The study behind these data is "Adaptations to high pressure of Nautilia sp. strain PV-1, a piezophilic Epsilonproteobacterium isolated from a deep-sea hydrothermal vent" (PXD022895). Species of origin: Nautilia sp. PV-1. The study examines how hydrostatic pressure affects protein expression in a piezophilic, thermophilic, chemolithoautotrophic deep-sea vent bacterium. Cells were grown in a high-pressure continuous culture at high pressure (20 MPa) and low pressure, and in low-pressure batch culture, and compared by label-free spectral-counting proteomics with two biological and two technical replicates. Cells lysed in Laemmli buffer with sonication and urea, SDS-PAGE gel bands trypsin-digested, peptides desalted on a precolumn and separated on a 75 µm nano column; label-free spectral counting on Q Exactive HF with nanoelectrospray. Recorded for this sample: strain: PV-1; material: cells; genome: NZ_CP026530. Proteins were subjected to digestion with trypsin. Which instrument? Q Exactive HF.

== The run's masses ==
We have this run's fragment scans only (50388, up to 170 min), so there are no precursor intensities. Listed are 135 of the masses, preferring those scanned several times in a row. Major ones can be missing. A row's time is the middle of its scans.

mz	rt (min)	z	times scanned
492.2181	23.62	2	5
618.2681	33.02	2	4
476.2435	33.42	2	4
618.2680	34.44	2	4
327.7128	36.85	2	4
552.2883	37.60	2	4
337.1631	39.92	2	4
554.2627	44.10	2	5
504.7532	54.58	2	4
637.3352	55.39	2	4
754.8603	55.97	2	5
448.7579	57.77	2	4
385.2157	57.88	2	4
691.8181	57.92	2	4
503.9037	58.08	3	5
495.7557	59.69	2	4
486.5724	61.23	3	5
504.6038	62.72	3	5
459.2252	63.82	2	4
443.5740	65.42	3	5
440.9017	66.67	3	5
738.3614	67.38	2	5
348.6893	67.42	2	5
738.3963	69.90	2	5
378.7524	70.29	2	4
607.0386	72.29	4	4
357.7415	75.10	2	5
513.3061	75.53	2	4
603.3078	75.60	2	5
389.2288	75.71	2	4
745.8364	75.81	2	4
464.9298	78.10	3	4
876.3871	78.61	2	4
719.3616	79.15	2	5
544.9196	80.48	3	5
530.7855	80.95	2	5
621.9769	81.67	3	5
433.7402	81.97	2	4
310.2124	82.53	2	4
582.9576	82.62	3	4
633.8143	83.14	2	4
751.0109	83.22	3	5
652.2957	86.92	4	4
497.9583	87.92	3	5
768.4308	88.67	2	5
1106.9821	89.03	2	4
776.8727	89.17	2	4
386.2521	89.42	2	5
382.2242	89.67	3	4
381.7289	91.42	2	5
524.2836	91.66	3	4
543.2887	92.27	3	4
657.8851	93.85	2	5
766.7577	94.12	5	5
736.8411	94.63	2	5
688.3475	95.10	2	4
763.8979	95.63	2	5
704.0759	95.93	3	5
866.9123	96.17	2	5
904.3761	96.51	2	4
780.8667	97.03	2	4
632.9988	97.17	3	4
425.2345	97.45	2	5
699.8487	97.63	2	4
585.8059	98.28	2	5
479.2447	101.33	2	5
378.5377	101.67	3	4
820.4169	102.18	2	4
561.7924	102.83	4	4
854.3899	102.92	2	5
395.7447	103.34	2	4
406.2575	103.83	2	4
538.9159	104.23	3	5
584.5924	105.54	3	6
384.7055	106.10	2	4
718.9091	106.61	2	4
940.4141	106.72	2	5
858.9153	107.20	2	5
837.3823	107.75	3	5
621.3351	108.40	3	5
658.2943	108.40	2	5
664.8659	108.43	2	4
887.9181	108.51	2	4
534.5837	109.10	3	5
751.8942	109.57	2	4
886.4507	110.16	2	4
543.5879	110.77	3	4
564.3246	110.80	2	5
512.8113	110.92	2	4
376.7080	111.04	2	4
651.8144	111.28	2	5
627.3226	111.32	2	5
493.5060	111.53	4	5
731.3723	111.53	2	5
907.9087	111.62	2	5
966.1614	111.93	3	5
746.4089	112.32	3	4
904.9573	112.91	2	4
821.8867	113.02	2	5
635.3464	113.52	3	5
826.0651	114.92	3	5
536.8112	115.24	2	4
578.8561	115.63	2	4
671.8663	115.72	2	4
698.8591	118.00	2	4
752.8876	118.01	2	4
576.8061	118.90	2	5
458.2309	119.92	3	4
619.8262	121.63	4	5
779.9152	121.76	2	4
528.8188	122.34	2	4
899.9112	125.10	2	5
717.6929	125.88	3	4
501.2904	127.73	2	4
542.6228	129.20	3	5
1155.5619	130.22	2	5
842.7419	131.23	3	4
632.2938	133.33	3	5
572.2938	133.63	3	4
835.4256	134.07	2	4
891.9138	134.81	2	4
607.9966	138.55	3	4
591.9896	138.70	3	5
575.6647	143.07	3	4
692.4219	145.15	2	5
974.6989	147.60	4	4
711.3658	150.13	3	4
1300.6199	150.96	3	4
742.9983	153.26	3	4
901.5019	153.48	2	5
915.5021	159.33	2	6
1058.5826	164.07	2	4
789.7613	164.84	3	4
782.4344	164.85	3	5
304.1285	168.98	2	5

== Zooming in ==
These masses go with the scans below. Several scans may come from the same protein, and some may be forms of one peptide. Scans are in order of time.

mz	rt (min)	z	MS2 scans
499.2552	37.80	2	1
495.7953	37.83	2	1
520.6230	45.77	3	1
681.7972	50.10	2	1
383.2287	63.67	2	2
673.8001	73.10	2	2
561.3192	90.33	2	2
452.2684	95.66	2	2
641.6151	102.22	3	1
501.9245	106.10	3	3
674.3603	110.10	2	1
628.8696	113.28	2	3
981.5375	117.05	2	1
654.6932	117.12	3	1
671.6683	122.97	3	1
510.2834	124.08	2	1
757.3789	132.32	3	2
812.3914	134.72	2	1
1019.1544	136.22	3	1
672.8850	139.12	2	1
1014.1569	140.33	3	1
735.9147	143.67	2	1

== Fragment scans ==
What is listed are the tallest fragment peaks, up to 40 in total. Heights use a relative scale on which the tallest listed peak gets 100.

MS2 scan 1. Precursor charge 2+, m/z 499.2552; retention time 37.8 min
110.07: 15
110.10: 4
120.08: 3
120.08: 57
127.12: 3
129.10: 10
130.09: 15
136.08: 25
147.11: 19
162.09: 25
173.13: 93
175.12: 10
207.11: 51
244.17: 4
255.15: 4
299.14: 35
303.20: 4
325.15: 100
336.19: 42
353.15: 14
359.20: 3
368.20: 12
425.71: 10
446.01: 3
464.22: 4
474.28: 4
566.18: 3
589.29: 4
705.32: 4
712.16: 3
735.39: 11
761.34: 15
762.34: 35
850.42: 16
Fragment ions: nothing assigned
ID: not identified

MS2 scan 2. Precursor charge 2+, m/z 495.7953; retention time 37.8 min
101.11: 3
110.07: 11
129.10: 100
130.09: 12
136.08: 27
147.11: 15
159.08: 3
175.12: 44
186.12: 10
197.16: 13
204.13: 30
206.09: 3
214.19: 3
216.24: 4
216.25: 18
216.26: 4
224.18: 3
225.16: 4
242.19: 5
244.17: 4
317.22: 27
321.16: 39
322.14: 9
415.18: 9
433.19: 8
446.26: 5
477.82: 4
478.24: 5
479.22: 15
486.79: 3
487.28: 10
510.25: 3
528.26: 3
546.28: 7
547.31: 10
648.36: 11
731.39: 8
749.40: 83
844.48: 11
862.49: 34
Fragment ions: y(1) +K (147.11), y(2) +G (204.13), y(3) +L (317.22), y(4) +E (446.26), y(5) +T (547.31), y(6) +T (648.36), y(7) +T (749.40), y(8) +L (862.49), b(2) +KL (242.19), b(8) (844.48), y(1)-H2O (129.10), y(1)-NH3 (130.09), y(2)-H2O (186.12), y(7)-H2O (731.39), b(2)-H2O (224.18), b(2)-NH3 (225.16), a(1) (101.11), a(2) (214.19), precursor-H2O^2 (486.79), precursor-NH3^2 (487.28), int. TTTE (433.19)
ID: KLTTTELGK - very high, 99%
Protein: ATP-grasp domain-containing protein (NAMH_0703, B9L906, Nautilia profundicola)

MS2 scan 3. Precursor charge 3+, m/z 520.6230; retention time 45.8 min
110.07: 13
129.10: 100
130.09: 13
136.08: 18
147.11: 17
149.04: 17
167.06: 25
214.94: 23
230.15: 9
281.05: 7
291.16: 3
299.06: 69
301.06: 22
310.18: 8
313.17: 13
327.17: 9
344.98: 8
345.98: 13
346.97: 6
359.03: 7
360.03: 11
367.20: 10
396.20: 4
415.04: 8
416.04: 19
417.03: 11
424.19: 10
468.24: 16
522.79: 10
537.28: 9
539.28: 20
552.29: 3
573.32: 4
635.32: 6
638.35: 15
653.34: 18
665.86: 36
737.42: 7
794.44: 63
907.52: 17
Fragment ions: y(1) +K (147.11), y(2) +Y (310.18), y(3) +G (367.20), y(4) +T (468.24), y(5) +A (539.28), y(6) +V (638.35), y(7) +V (737.42), y(8) +G (794.44), y(9) +I (907.52), y(10)^2 +H (522.79), y(11)^2 +T (573.32), y(13)^2 +GQ (665.86), b(2) +TK (230.15), b(6) (653.34), b(6)^2 (327.17), y(1)-H2O (129.10), y(1)-NH3 (130.09), b(6)-H2O (635.32), int. GQTH (424.19), Imm-H (110.07), Imm-Y (136.08)
ID: TKGQTHIGVVATGYK - very high, 99%
Protein: Saccharopine dehydrogenase (lys, B9L7P0, Nautilia profundicola)

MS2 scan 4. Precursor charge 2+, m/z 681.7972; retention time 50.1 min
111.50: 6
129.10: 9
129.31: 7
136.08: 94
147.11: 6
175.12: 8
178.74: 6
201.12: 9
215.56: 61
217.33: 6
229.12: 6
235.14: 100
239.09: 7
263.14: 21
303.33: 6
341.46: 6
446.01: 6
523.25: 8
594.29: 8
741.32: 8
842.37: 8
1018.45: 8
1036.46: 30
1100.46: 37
Fragment ions: y(1) +K (147.11), y(4) +DFN (523.25), y(5) +A (594.29), y(6) +M[Oxidation] (741.32), y(7) +T (842.37), y(9) +EE (1100.46), b(2) +YV (263.14), y(1)-H2O (129.10), y(9)-CH4SO (1036.46), a(2) (235.14), int. VE-CO (201.12), int. VE (229.12), Imm-Y (136.08)
ID: YVEETM[Oxidation]ADFNK - very high, 99%
Protein: ATP-grasp domain-containing protein (NAMH_0703, B9L906, Nautilia profundicola)

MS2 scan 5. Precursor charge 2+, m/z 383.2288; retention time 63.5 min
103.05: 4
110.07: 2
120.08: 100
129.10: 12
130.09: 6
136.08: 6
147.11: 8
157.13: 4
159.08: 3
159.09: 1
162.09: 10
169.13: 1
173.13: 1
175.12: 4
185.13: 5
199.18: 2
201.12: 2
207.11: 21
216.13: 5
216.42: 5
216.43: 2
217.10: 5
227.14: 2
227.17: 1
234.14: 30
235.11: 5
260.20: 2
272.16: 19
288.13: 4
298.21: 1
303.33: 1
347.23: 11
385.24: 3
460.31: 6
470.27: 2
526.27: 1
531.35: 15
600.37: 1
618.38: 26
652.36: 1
Fragment ions: y(1) +K (147.11), y(2) +S (234.14), y(3) +I (347.23), y(4) +L (460.31), y(5) +A (531.35), y(6) +S (618.38), b(2) +FS (235.11), y(1)-H2O (129.10), y(1)-NH3 (130.09), y(2)-H2O (216.13), y(6)-H2O (600.37), b(2)-H2O (217.10), b(3)-H2O (288.13), a(2) (207.11), int. AL-CO (157.13), int. SA (159.08), int. IS-CO (173.13), int. AL (185.13), int. LI-CO (199.18), int. IS (201.12), int. LI (227.17), int. SAL (272.16), int. ALI (298.21), int. SALI (385.24), Imm-F (120.08)
ID: FSALISK - very high, 99%
Protein: ATP-grasp domain-containing protein (NAMH_0703, B9L906, Nautilia profundicola)

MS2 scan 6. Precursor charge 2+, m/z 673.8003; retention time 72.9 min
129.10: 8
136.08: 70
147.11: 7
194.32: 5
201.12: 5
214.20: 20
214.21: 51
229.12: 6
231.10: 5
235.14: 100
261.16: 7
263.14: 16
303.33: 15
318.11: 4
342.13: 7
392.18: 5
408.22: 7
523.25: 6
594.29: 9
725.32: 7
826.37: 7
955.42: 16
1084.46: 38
Relative to scan 4, this peptide measures about 15.99 Da lighter. The peaks in common include scan 4's b(2), y(1), y(4) and y(5). Moved by the same mass: scan 4's y(6) to 725.32, y(7) to 826.37, y(9) to 1084.46.
Fragment ions: y(1) +K (147.11), y(2) +N (261.16), y(3) +F (408.22), y(4) +D (523.25), y(5) +A (594.29), y(6) +M (725.32), y(7) +T (826.37), y(8) +E (955.42), y(9) +E (1084.46), b(2) +YV (263.14), b(3) +E (392.18), y(1)-H2O (129.10), a(2) (235.14), int. VE-CO (201.12), int. VE (229.12), int. ET (231.10), int. MAD (318.11), Imm-Y (136.08)
ID: YVEETMADFNK - very high, 99%
Protein: ATP-grasp domain-containing protein (NAMH_0703, B9L906, Nautilia profundicola)

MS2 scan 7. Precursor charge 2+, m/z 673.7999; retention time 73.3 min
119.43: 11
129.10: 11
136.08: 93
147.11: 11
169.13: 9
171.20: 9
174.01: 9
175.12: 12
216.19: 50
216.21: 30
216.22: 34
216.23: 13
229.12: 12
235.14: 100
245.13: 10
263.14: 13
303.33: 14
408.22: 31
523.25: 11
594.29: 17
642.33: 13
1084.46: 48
Same precursor as scan 6 and at about the same time. Recurring here: scan 6's b(2), y(1), y(3), y(4), y(5) and y(9).
Fragment ions: y(1) +K (147.11), y(3) +FN (408.22), y(4) +D (523.25), y(5) +A (594.29), y(9) (1084.46), b(2) +YV (263.14), y(1)-H2O (129.10), b(2)-H2O (245.13), a(2) (235.14), int. VE (229.12), Imm-Y (136.08)
ID: YVEETMADFNK - very high, 99%
Protein: ATP-grasp domain-containing protein (NAMH_0703, B9L906, Nautilia profundicola)

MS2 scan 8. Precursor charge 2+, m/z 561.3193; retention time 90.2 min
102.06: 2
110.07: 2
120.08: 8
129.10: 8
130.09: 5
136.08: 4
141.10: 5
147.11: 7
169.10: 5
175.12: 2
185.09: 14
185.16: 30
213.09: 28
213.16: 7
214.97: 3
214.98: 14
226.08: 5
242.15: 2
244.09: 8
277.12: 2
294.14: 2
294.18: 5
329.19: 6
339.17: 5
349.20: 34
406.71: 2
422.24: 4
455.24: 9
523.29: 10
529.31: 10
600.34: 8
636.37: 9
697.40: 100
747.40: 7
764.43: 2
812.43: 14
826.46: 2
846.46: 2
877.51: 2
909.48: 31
Fragment ions: y(1) +R (175.12), y(3) +GP (329.19), y(5) +SL (529.31), y(6) +A (600.34), y(7) +P (697.40), y(7)^2 (349.20), y(8) +D (812.43), y(8)^2 (406.71), y(9) +P (909.48), y(9)^2 (455.24), b(2) +VL (213.16), a(2) (185.16), int. PA-CO (141.10), int. PA (169.10), int. PD-CO (185.09), int. PD (213.09), int. PASLGP (523.29)
ID: VLPDPASLGPR - very high, 99%
Protein: Saccharopine dehydrogenase (lys, B9L7P0, Nautilia profundicola)

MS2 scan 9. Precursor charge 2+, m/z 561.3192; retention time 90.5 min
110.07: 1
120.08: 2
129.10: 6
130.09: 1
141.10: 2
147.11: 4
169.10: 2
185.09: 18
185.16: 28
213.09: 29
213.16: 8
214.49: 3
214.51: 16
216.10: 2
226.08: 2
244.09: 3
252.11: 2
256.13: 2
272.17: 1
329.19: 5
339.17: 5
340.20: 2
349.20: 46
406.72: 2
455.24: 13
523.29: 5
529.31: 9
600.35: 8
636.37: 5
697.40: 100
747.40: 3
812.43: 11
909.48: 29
The same precursor as scan 8 and at about the same time. Shared peaks include scan 8's y(5), y(6), y(7), y(7)^2, y(8), y(8)^2, y(9) and y(9)^2.
Fragment ions: y(2) +PR (272.17), y(3) +G (329.19), y(5) +SL (529.31), y(6) +A (600.35), y(7) +P (697.40), y(7)^2 (349.20), y(8) +D (812.43), y(8)^2 (406.72), y(9) +P (909.48), y(9)^2 (455.24), b(2) +VL (213.16), y(7)-H2O^2 (340.20), a(2) (185.16), int. PA-CO (141.10), int. PA (169.10), int. PD-CO (185.09), int. PD (213.09), int. PAS (256.13), int. PASLGP (523.29)
ID: VLPDPASLGPR - very high, 99%
Protein: Saccharopine dehydrogenase (lys, B9L7P0, Nautilia profundicola)

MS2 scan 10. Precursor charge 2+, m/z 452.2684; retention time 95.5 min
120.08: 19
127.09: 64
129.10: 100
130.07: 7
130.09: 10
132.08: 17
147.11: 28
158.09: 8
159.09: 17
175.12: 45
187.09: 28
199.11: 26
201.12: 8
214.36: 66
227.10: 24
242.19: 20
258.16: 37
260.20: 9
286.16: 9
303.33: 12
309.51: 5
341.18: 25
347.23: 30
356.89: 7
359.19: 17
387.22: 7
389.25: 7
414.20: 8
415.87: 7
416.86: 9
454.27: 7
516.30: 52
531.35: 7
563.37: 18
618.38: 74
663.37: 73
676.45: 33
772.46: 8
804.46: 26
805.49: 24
Fragment ions: y(1) +K (147.11), y(2) +I (260.20), y(3) +S (347.23), y(5) +AI (531.35), y(6) +S (618.38), y(7) +W (804.46), b(2) +VW (286.16), y(1)-H2O (129.10), y(1)-NH3 (130.09), y(2)-H2O (242.19), a(2) (258.16), int. SAIS (359.19), Imm-W (159.09)
ID: VWSAISIK - very high, 99%
Protein: ATP-grasp domain-containing protein (NAMH_0703, B9L906, Nautilia profundicola)

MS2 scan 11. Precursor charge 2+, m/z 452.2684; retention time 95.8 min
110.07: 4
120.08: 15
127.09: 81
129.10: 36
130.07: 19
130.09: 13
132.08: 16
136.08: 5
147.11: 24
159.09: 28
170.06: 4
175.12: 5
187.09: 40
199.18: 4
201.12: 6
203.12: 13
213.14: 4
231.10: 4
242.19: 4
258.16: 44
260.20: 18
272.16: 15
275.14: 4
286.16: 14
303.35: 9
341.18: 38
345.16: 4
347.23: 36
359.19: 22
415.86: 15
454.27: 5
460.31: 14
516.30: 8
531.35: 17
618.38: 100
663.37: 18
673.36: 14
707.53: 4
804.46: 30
Same precursor as scan 10 and at about the same time. Recurring here: that scan's b(2), y(1), y(2), y(3), y(5), y(6) and y(7).
Fragment ions: y(1) +K (147.11), y(2) +I (260.20), y(3) +S (347.23), y(4) +I (460.31), y(5) +A (531.35), y(6) +S (618.38), y(7) +W (804.46), b(2) +VW (286.16), y(1)-H2O (129.10), y(1)-NH3 (130.09), y(2)-H2O (242.19), a(2) (258.16), int. IS (201.12), int. SAI (272.16), int. WSA (345.16), int. SAIS (359.19), Imm-W (159.09)
ID: VWSAISIK - very high, 99%
Protein: ATP-grasp domain-containing protein (NAMH_0703, B9L906, Nautilia profundicola)

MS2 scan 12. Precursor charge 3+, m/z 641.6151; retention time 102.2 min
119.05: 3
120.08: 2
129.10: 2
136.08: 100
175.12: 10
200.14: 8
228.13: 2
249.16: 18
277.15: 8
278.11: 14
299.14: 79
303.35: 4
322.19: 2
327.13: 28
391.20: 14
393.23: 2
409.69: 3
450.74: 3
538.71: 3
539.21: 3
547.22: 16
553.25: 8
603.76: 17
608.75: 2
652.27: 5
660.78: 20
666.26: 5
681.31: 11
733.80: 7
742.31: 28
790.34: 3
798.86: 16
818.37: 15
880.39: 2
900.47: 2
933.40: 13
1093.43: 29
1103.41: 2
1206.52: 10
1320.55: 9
Fragment ions: y(1) +R (175.12), y(2) +F (322.19), y(3) +A (393.23), y(4) +C[Carbamidomethyl] (553.25), y(5) +Q (681.31), y(6) +H (818.37), y(6)^2 (409.69), y(7) +D (933.40), y(8) +C[Carbamidomethyl] (1093.43), y(8)^2 (547.22), y(9) +I (1206.52), y(9)^2 (603.76), y(10) +N (1320.55), y(10)^2 (660.78), y(11)^2 +Y (742.31), y(12)^2 +I (798.86), y(13)^2 +Y (880.39), b(2) +YY (327.13), y(8)-NH3^2 (538.71), y(10)-NH3^2 (652.27), y(11)-NH3^2 (733.80), y(12)-NH3^2 (790.34), a(2) (299.14), int. NI-CO (200.14), int. NI (228.13), int. YI-CO (249.16), int. YI (277.15), int. YN (278.11), int. IYN (391.20), Imm-F (120.08), Imm-Y (136.08), y(8)-NH3^2 iso1 (539.21)
ID: YYIYNIC[Carbamidomethyl]DHQC[Carbamidomethyl]AFR - very high, 99%
Protein: Saccharopine dehydrogenase (lys, B9L7P0, Nautilia profundicola)

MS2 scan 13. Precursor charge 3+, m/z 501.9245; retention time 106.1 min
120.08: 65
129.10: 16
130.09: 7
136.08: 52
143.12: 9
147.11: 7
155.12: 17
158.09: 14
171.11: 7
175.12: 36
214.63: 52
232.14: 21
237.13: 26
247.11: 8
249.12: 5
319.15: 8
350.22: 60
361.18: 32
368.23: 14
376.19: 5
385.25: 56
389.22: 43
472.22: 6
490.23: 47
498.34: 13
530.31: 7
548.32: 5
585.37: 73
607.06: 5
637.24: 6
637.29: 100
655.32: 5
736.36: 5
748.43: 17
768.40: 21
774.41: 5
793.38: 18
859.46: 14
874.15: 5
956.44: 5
Fragment ions: y(1) +R (175.12), y(2) +G (232.14), y(3) +E (361.18), y(4) +E (490.23), y(5) +F (637.29), y(5)^2 (319.15), y(6) +V (736.36), y(7) +G (793.38), y(8) +Y (956.44), b(2) +VH (237.13), b(3) +L (350.22), b(5) +PT (548.32), b(7) +YG (768.40), y(1)-NH3 (158.09), y(4)-H2O (472.22), b(5)-H2O (530.31), int. VFE (376.19), Imm-F (120.08), Imm-Y (136.08)
ID: VHLPTYGVFEEGR - very high, 99%
Protein: Nitrilase/cyanide hydratase and apolipoprotein N-acyltransferase (NAMH_0332, B9L7Z7, Nautilia profundicola)

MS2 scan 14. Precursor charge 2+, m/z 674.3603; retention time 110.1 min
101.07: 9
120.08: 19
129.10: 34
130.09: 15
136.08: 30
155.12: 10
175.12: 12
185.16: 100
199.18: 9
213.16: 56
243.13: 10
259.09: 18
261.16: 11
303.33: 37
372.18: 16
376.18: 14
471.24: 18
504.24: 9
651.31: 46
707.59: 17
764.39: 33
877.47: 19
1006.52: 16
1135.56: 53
Fragment ions: y(2) +NK (261.16), y(3) +D (376.18), y(4) +Q (504.24), y(5) +F (651.31), y(6) +I (764.39), y(7) +I (877.47), y(8) +E (1006.52), y(9) +E (1135.56), b(2) +VI (213.16), b(4) +EE (471.24), y(1)-H2O (129.10), y(1)-NH3 (130.09), a(2) (185.16), int. IE (243.13), int. EE (259.09), int. IEE (372.18), Imm-Q (101.07), Imm-F (120.08)
ID: VIEEIIFQDNK - very high, 99%
Protein: TrkA-N (NAMH_1089, B9LA30, Nautilia profundicola)

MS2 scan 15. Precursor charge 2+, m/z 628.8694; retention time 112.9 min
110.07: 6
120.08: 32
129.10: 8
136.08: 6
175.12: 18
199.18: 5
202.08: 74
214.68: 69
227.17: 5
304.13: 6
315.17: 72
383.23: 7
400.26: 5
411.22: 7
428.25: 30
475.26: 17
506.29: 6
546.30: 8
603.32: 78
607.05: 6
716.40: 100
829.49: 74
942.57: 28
Fragment ions: y(1) +R (175.12), y(5) (475.26), y(6) +A (546.30), y(7) +G (603.32), y(8) +I (716.40), y(9) +I (829.49), y(10) +L (942.57), b(2) +SN (202.08), b(3) +L (315.17), b(4) +L (428.25), b(4)-NH3 (411.22), a(4) (400.26), int. LL-CO (199.18), int. LL (227.17)
ID: SNLLIIGAGGVSR - very high, 99%
Protein: Saccharopine dehydrogenase (lys, B9L7P0, Nautilia profundicola)

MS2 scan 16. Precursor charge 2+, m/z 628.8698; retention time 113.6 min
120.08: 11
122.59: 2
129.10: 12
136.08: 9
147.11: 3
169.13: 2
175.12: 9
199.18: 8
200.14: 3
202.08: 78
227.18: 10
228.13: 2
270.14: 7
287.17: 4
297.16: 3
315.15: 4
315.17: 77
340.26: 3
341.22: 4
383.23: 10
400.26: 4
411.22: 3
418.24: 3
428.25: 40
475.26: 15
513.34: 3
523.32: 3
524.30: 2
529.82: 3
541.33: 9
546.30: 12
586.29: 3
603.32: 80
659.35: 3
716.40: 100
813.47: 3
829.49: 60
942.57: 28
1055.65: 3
Same precursor as scan 15. The peaks in common include scan 15's b(4), y(1), y(5), y(6), y(7), y(8), y(9) and y(10).
Fragment ions: y(1) +R (175.12), y(4) +GVS (418.24), y(5) +G (475.26), y(6) +A (546.30), y(7) +G (603.32), y(8) +I (716.40), y(9) +I (829.49), y(10) +L (942.57), y(11) +L (1055.65), b(2) +SN (202.08), b(3) +L (315.17), b(4) +L (428.25), b(5) +I (541.33), y(7)-NH3 (586.29), b(3)-H2O (297.16), b(4)-NH3 (411.22), b(5)-H2O (523.32), b(5)-NH3 (524.30), a(3) (287.17), a(4) (400.26), a(5) (513.34), int. LL-CO (199.18), int. NL-CO (200.14), int. LL (227.18), int. NL (228.13), int. LLI (340.26), int. NLL (341.22)
ID: SNLLIIGAGGVSR - very high, 99%
Protein: Saccharopine dehydrogenase (lys, B9L7P0, Nautilia profundicola)

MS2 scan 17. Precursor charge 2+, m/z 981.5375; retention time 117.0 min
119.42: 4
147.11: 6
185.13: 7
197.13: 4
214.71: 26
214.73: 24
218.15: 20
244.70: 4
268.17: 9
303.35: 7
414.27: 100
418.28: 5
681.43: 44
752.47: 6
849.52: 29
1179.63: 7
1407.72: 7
Fragment ions: y(1) +K (147.11), y(2) +A (218.15), y(4) +PV (414.27), y(7) +PGI (681.43), y(8) +A (752.47), y(9) +P (849.52), y(12) +TDN (1179.63), y(14) +NN (1407.72), b(2) +IA (185.13), int. PV (197.13), int. PGI (268.17)
ID: IAISGLNNTDNPAPGIPVAK - high, 90%
Protein: ATP-grasp domain-containing protein (NAMH_0703, B9L906, Nautilia profundicola)

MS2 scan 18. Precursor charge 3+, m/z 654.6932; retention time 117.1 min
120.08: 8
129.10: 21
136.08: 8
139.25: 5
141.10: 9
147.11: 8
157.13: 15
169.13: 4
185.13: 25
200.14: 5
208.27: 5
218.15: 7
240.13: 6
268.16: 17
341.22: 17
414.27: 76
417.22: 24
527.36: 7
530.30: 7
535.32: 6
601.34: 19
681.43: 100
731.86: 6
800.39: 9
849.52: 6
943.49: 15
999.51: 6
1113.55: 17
Same neutral mass as scan 17, at another charge and at about the same time. The peaks in common include scan 17's b(2), y(1), y(2), y(4), y(7) and y(9).
Fragment ions: y(1) +K (147.11), y(2) +A (218.15), y(4) +PV (414.27), y(5) +I (527.36), y(7) +PG (681.43), y(7)^2 (341.22), y(9) +PA (849.52), b(2) +IA (185.13), b(10) (999.51), b(11) +N (1113.55), y(1)-H2O (129.10), y(2)-H2O (200.14), a(2) (157.13), int. PGI (268.16), int. PGIPVA (535.32)
ID: IAISGLNNTDNPAPGIPVAK - high, 90%
Protein: ATP-grasp domain-containing protein (NAMH_0703, B9L906, Nautilia profundicola)

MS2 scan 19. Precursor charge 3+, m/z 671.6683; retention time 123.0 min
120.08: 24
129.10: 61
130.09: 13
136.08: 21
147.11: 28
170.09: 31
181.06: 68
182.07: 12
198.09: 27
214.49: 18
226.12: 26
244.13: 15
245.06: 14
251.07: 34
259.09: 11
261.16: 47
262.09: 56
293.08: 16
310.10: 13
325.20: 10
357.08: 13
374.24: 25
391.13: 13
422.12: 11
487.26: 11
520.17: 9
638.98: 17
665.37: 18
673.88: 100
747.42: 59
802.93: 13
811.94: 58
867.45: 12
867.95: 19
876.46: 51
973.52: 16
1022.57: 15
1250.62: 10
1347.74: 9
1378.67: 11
Fragment ions: y(1) +K (147.11), y(2) +N (261.16), y(3) +L (374.24), y(5) +YQ (665.37), y(8) +PFL (1022.57), y(11)^2 +PAR (673.88), y(12)^2 +F (747.42), y(13)^2 +E (811.94), y(14)^2 +E (876.46), b(2) +NM[Oxidation] (262.09), b(3) +E (391.13), b(4) +E (520.17), y(1)-H2O (129.10), y(1)-NH3 (130.09), y(2)-NH3 (244.13), y(13)-H2O^2 (802.93), y(14)-H2O^2 (867.45), b(2)-CH4SO (198.09), b(2)-NH3 (245.06), int. EE (259.09), int. PAR (325.20), Imm-F (120.08), Imm-Y (136.08), y(14)-H2O^2 iso1 (867.95)
ID: NM[Oxidation]EEFPARPFLYQLNK - very high, 99%
Protein: Saccharopine dehydrogenase (lys, B9L7P0, Nautilia profundicola)

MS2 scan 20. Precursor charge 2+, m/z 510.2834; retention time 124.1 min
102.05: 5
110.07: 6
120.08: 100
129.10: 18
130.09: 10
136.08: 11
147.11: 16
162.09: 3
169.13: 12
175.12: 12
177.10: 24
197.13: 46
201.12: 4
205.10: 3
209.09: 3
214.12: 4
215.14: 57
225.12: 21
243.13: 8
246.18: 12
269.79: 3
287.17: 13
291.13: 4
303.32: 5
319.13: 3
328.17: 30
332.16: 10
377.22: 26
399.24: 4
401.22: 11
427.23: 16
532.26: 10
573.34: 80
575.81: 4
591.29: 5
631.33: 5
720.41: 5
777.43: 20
Fragment ions: y(1) +K (147.11), y(2) +V (246.18), y(3) +M (377.22), y(5) +PV (573.34), y(5)^2 (287.17), y(6) +F (720.41), y(7) +G (777.43), b(2) +EL (243.13), y(1)-H2O (129.10), y(1)-NH3 (130.09), b(2)-H2O (225.12), a(1) (102.05), a(2) (215.14), int. PV-CO (169.13), int. GF-CO (177.10), int. PV (197.13), int. GF (205.10), int. PVM (328.17), int. GFPV (401.22), int. PVMV (427.23), Imm-F (120.08)
ID: ELGFPVMVK - very high, 99%
Protein: ATP-grasp domain-containing protein (NAMH_0703, B9L906, Nautilia profundicola)

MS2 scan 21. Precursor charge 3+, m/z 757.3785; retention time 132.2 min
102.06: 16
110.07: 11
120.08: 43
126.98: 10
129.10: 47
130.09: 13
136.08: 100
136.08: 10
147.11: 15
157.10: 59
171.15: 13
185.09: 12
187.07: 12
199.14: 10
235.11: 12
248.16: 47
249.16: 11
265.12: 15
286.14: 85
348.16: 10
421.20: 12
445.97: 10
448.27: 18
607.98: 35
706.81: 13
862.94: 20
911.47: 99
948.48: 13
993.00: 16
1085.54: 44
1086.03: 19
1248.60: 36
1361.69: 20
Fragment ions: y(1) +K (147.11), y(2) +T (248.16), y(4) +SL (448.27), y(8) (948.48), y(9) +H (1085.54), y(10) +Y (1248.60), y(11) +L (1361.69), y(14)^2 +SYL (862.94), y(15)^2 +P (911.47), y(16)^2 +Y (993.00), y(18)^2 +GE (1086.03), b(2) +VG (157.10), b(3) +E (286.14), y(1)-NH3 (130.09), a(2) (129.10), int. PS (185.09), int. GE (187.07), int. YPS (348.16), Imm-E (102.06), Imm-H (110.07), Imm-Y (136.08)
ID: VGEYPSYLLYHEELESLTK - very high, 99%
Protein: Saccharopine dehydrogenase (lys, B9L7P0, Nautilia profundicola)

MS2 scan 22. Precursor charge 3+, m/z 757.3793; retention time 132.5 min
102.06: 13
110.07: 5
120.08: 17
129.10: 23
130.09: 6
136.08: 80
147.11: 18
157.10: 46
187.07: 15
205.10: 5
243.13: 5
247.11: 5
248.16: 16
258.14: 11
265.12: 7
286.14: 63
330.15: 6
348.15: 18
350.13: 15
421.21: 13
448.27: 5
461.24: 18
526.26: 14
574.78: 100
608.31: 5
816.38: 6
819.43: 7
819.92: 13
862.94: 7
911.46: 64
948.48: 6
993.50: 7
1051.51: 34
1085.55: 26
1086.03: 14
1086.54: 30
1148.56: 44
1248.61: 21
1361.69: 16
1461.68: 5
The same precursor as scan 21 and at about the same time. Recurring here: that scan's y(4), y(8), y(9), y(10), y(11), y(14)^2, y(15)^2 and y(18)^2.
Fragment ions: y(1) +K (147.11), y(2) +T (248.16), y(4) +SL (448.27), y(8) (948.48), y(9) +H (1085.55), y(10) +Y (1248.61), y(11) +L (1361.69), y(13)^2 +YL (819.43), y(14)^2 +S (862.94), y(15)^2 +P (911.46), y(18)^2 +GEY (1086.03), b(2) +VG (157.10), b(3) +E (286.14), y(1)-NH3 (130.09), a(2) (129.10), a(3) (258.14), int. GE (187.07), int. EL (243.13), int. YPS-H2O (330.15), int. YPS (348.15), int. GEY (350.13), int. PSYL (461.24), Imm-E (102.06), Imm-H (110.07), Imm-Y (136.08), y(13)^2 iso1 (819.92), y(18)^2 iso1 (1086.54)
ID: VGEYPSYLLYHEELESLTK - very high, 99%
Protein: Saccharopine dehydrogenase (lys, B9L7P0, Nautilia profundicola)

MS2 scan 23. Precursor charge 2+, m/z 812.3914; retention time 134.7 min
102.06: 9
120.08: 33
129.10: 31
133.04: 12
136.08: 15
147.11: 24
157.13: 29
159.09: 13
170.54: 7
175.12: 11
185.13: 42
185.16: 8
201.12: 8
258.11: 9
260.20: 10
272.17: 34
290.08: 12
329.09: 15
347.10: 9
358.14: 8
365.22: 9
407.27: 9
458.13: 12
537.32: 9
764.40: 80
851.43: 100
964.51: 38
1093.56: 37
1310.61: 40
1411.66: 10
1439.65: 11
Fragment ions: y(1) +K (147.11), y(2) +L (260.20), y(3) +F (407.27), y(6) +PME (764.40), y(7) +S (851.43), y(8) +I (964.51), y(9) +E (1093.56), y(11) +GC[Carbamidomethyl] (1310.61), y(12) +E (1439.65), b(2) +IA (185.13), y(1)-H2O (129.10), a(2) (157.13), int. IS (201.12), int. AEG (258.11), int. C[Carbamidomethyl]E (290.08), int. EGC[Carbamidomethyl]-H2O (329.09), int. EGC[Carbamidomethyl] (347.10), int. PME (358.14), Imm-E (102.06), Imm-F (120.08), Imm-C(cam) (133.04)
ID: IAEGC[Carbamidomethyl]EISPMEFLK - very high, 99%
Protein: Saccharopine dehydrogenase (lys, B9L7P0, Nautilia profundicola)

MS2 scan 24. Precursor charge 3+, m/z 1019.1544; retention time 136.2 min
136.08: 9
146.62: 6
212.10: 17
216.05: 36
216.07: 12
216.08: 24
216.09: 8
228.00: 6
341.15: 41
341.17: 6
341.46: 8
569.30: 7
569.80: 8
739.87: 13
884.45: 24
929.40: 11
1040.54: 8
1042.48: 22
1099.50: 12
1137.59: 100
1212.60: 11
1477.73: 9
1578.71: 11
Fragment ions: y(9) (1040.54), y(10) +P (1137.59), y(10)^2 (569.30), y(13) +PNE (1477.73), b(8) (929.40), b(9) +I (1042.48), b(10) +G (1099.50), b(11) +L (1212.60), int. PN (212.10), int. PNE (341.15), Imm-Y (136.08), y(10)^2 iso1 (569.80)
ID: SLM[Oxidation]DEHSLIGLSYDPNEPGIYQGVFEK via the M+1 peak - high, 90%
Protein: ATP-grasp domain-containing protein (NAMH_0703, B9L906, Nautilia profundicola)

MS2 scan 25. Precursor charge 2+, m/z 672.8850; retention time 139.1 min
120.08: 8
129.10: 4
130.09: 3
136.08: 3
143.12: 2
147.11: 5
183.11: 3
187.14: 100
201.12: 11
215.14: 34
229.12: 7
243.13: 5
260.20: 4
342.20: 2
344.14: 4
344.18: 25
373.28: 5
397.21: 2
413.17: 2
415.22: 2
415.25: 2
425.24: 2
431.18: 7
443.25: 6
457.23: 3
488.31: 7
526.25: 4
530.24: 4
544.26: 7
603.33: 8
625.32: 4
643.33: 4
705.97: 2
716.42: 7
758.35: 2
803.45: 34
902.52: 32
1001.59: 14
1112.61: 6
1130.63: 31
Fragment ions: y(1) +K (147.11), y(2) +I (260.20), y(3) +L (373.28), y(4) +D (488.31), y(5) +D (603.33), y(6) +L (716.42), y(7) +S (803.45), y(8) +V (902.52), y(9) +V (1001.59), y(10) +E (1130.63), b(2) +TI (215.14), b(3) +E (344.18), b(4) +V (443.25), y(1)-H2O (129.10), y(1)-NH3 (130.09), y(10)-H2O (1112.61), b(4)-H2O (425.24), a(2) (187.14), a(4) (415.25), int. SL-H2O (183.11), int. SL (201.12), int. EV (229.12), int. IE (243.13), int. IEV (342.20), int. LDD (344.14), int. EVVS (415.22), int. SLDD (431.18), int. LDDL (457.23)
ID: TIEVVSLDDLIK - very high, 99%
Protein: ATP-grasp domain-containing protein (NAMH_0703, B9L906, Nautilia profundicola)

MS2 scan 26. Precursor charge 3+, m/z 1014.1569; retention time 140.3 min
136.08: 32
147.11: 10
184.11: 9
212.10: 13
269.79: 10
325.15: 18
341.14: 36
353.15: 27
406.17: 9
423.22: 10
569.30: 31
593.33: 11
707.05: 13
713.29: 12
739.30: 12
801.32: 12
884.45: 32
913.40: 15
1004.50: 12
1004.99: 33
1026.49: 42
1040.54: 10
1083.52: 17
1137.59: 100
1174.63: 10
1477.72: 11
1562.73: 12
Fragment ions: y(1) +K (147.11), y(3) +FE (423.22), y(9) (1040.54), y(10) +P (1137.59), y(10)^2 (569.30), y(13) +PNE (1477.72), b(6) (713.29), b(8) +SL (913.40), b(9) +I (1026.49), b(10) +G (1083.52), int. PN-CO (184.11), int. PN (212.10), int. PNE (341.14), Imm-Y (136.08)
ID: SLMDEHSLIGLSYDPNEPGIYQGVFEK via the M+2 peak - high, 90%
Protein: ATP-grasp domain-containing protein (NAMH_0703, B9L906, Nautilia profundicola)

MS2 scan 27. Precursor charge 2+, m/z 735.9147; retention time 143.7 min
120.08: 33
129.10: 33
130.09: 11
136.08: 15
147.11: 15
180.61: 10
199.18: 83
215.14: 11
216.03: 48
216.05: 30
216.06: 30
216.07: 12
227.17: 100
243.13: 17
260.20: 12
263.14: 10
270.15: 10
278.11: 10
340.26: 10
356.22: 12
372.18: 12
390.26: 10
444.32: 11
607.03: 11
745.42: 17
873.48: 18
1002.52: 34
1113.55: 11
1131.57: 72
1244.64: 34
Fragment ions: y(1) +K (147.11), y(2) +L (260.20), y(4) +AL (444.32), y(8) (1002.52), y(9) +E (1131.57), y(10) +I (1244.64), b(2) +LL (227.17), b(3) +I (340.26), y(1)-H2O (129.10), y(1)-NH3 (130.09), y(9)-H2O (1113.55), a(2) (199.18), int. IE-CO (215.14), int. IE (243.13), int. LIE (356.22)
ID: LLIEDQWEALLK - high, 95%
Protein: Nitrilase/cyanide hydratase and apolipoprotein N-acyltransferase (NAMH_0332, B9L7Z7, Nautilia profundicola)

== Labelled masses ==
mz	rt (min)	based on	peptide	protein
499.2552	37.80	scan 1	no label	-
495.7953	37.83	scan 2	KLTTTELGK	ATP-grasp domain-containing protein (B9L906)
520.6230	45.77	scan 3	TKGQTHIGVVATGYK	lys
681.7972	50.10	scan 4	YVEETM[Oxidation]ADFNK	ATP-grasp domain-containing protein (B9L906)
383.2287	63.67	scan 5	FSALISK	ATP-grasp domain-containing protein (B9L906)
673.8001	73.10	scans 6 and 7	YVEETMADFNK	ATP-grasp domain-containing protein (B9L906)
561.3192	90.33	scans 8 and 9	VLPDPASLGPR	lys
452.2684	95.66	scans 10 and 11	VWSAISIK	ATP-grasp domain-containing protein (B9L906)
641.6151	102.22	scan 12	YYIYNIC[Carbamidomethyl]DHQC[Carbamidomethyl]AFR	lys
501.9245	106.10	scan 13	VHLPTYGVFEEGR	Nitrilase/cyanide hydratase and apolipoprotein N-acyltransferase (B9L7Z7)
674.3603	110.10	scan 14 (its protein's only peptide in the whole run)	VIEEIIFQDNK	TrkA-N (B9LA30) (rests on one peptide)
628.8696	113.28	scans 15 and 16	SNLLIIGAGGVSR	lys
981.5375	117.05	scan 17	IAISGLNNTDNPAPGIPVAK	ATP-grasp domain-containing protein (B9L906)
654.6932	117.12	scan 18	IAISGLNNTDNPAPGIPVAK	ATP-grasp domain-containing protein (B9L906)
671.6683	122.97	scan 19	NM[Oxidation]EEFPARPFLYQLNK	lys
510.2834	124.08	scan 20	ELGFPVMVK	ATP-grasp domain-containing protein (B9L906)
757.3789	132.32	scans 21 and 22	VGEYPSYLLYHEELESLTK	lys
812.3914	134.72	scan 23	IAEGC[Carbamidomethyl]EISPMEFLK	lys
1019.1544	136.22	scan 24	SLM[Oxidation]DEHSLIGLSYDPNEPGIYQGVFEK via the M+1 peak	ATP-grasp domain-containing protein (B9L906)
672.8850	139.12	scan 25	TIEVVSLDDLIK	ATP-grasp domain-containing protein (B9L906)
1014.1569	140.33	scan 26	SLMDEHSLIGLSYDPNEPGIYQGVFEK via the M+2 peak	ATP-grasp domain-containing protein (B9L906)
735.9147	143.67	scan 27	LLIEDQWEALLK	Nitrilase/cyanide hydratase and apolipoprotein N-acyltransferase (B9L7Z7)

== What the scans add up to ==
- Scans 2, 4, 5, 6, 7, 10, 11, 17, 18, 20, 24, 25 and 26: 8 peptides of ATP-grasp domain-containing protein (NAMH_0703, B9L906, Nautilia profundicola). These scans cover residues 3-49, 134-145, 149-157, 217-233 and 316-333 of its 336 residues.
- Scans 3, 8, 9, 12, 15, 16, 19, 21, 22 and 23: 7 peptides of Saccharopine dehydrogenase (lys, B9L7P0, Nautilia profundicola). These scans cover residues 2-14, 221-239, 277-290, 292-317, 324-337 and 371-386 of its 405 residues.
- Scans 13 and 27: 2 peptides of Nitrilase/cyanide hydratase and apolipoprotein N-acyltransferase (NAMH_0332, B9L7Z7, Nautilia profundicola). These scans cover residues 96-108 and 167-178 of its 246 residues.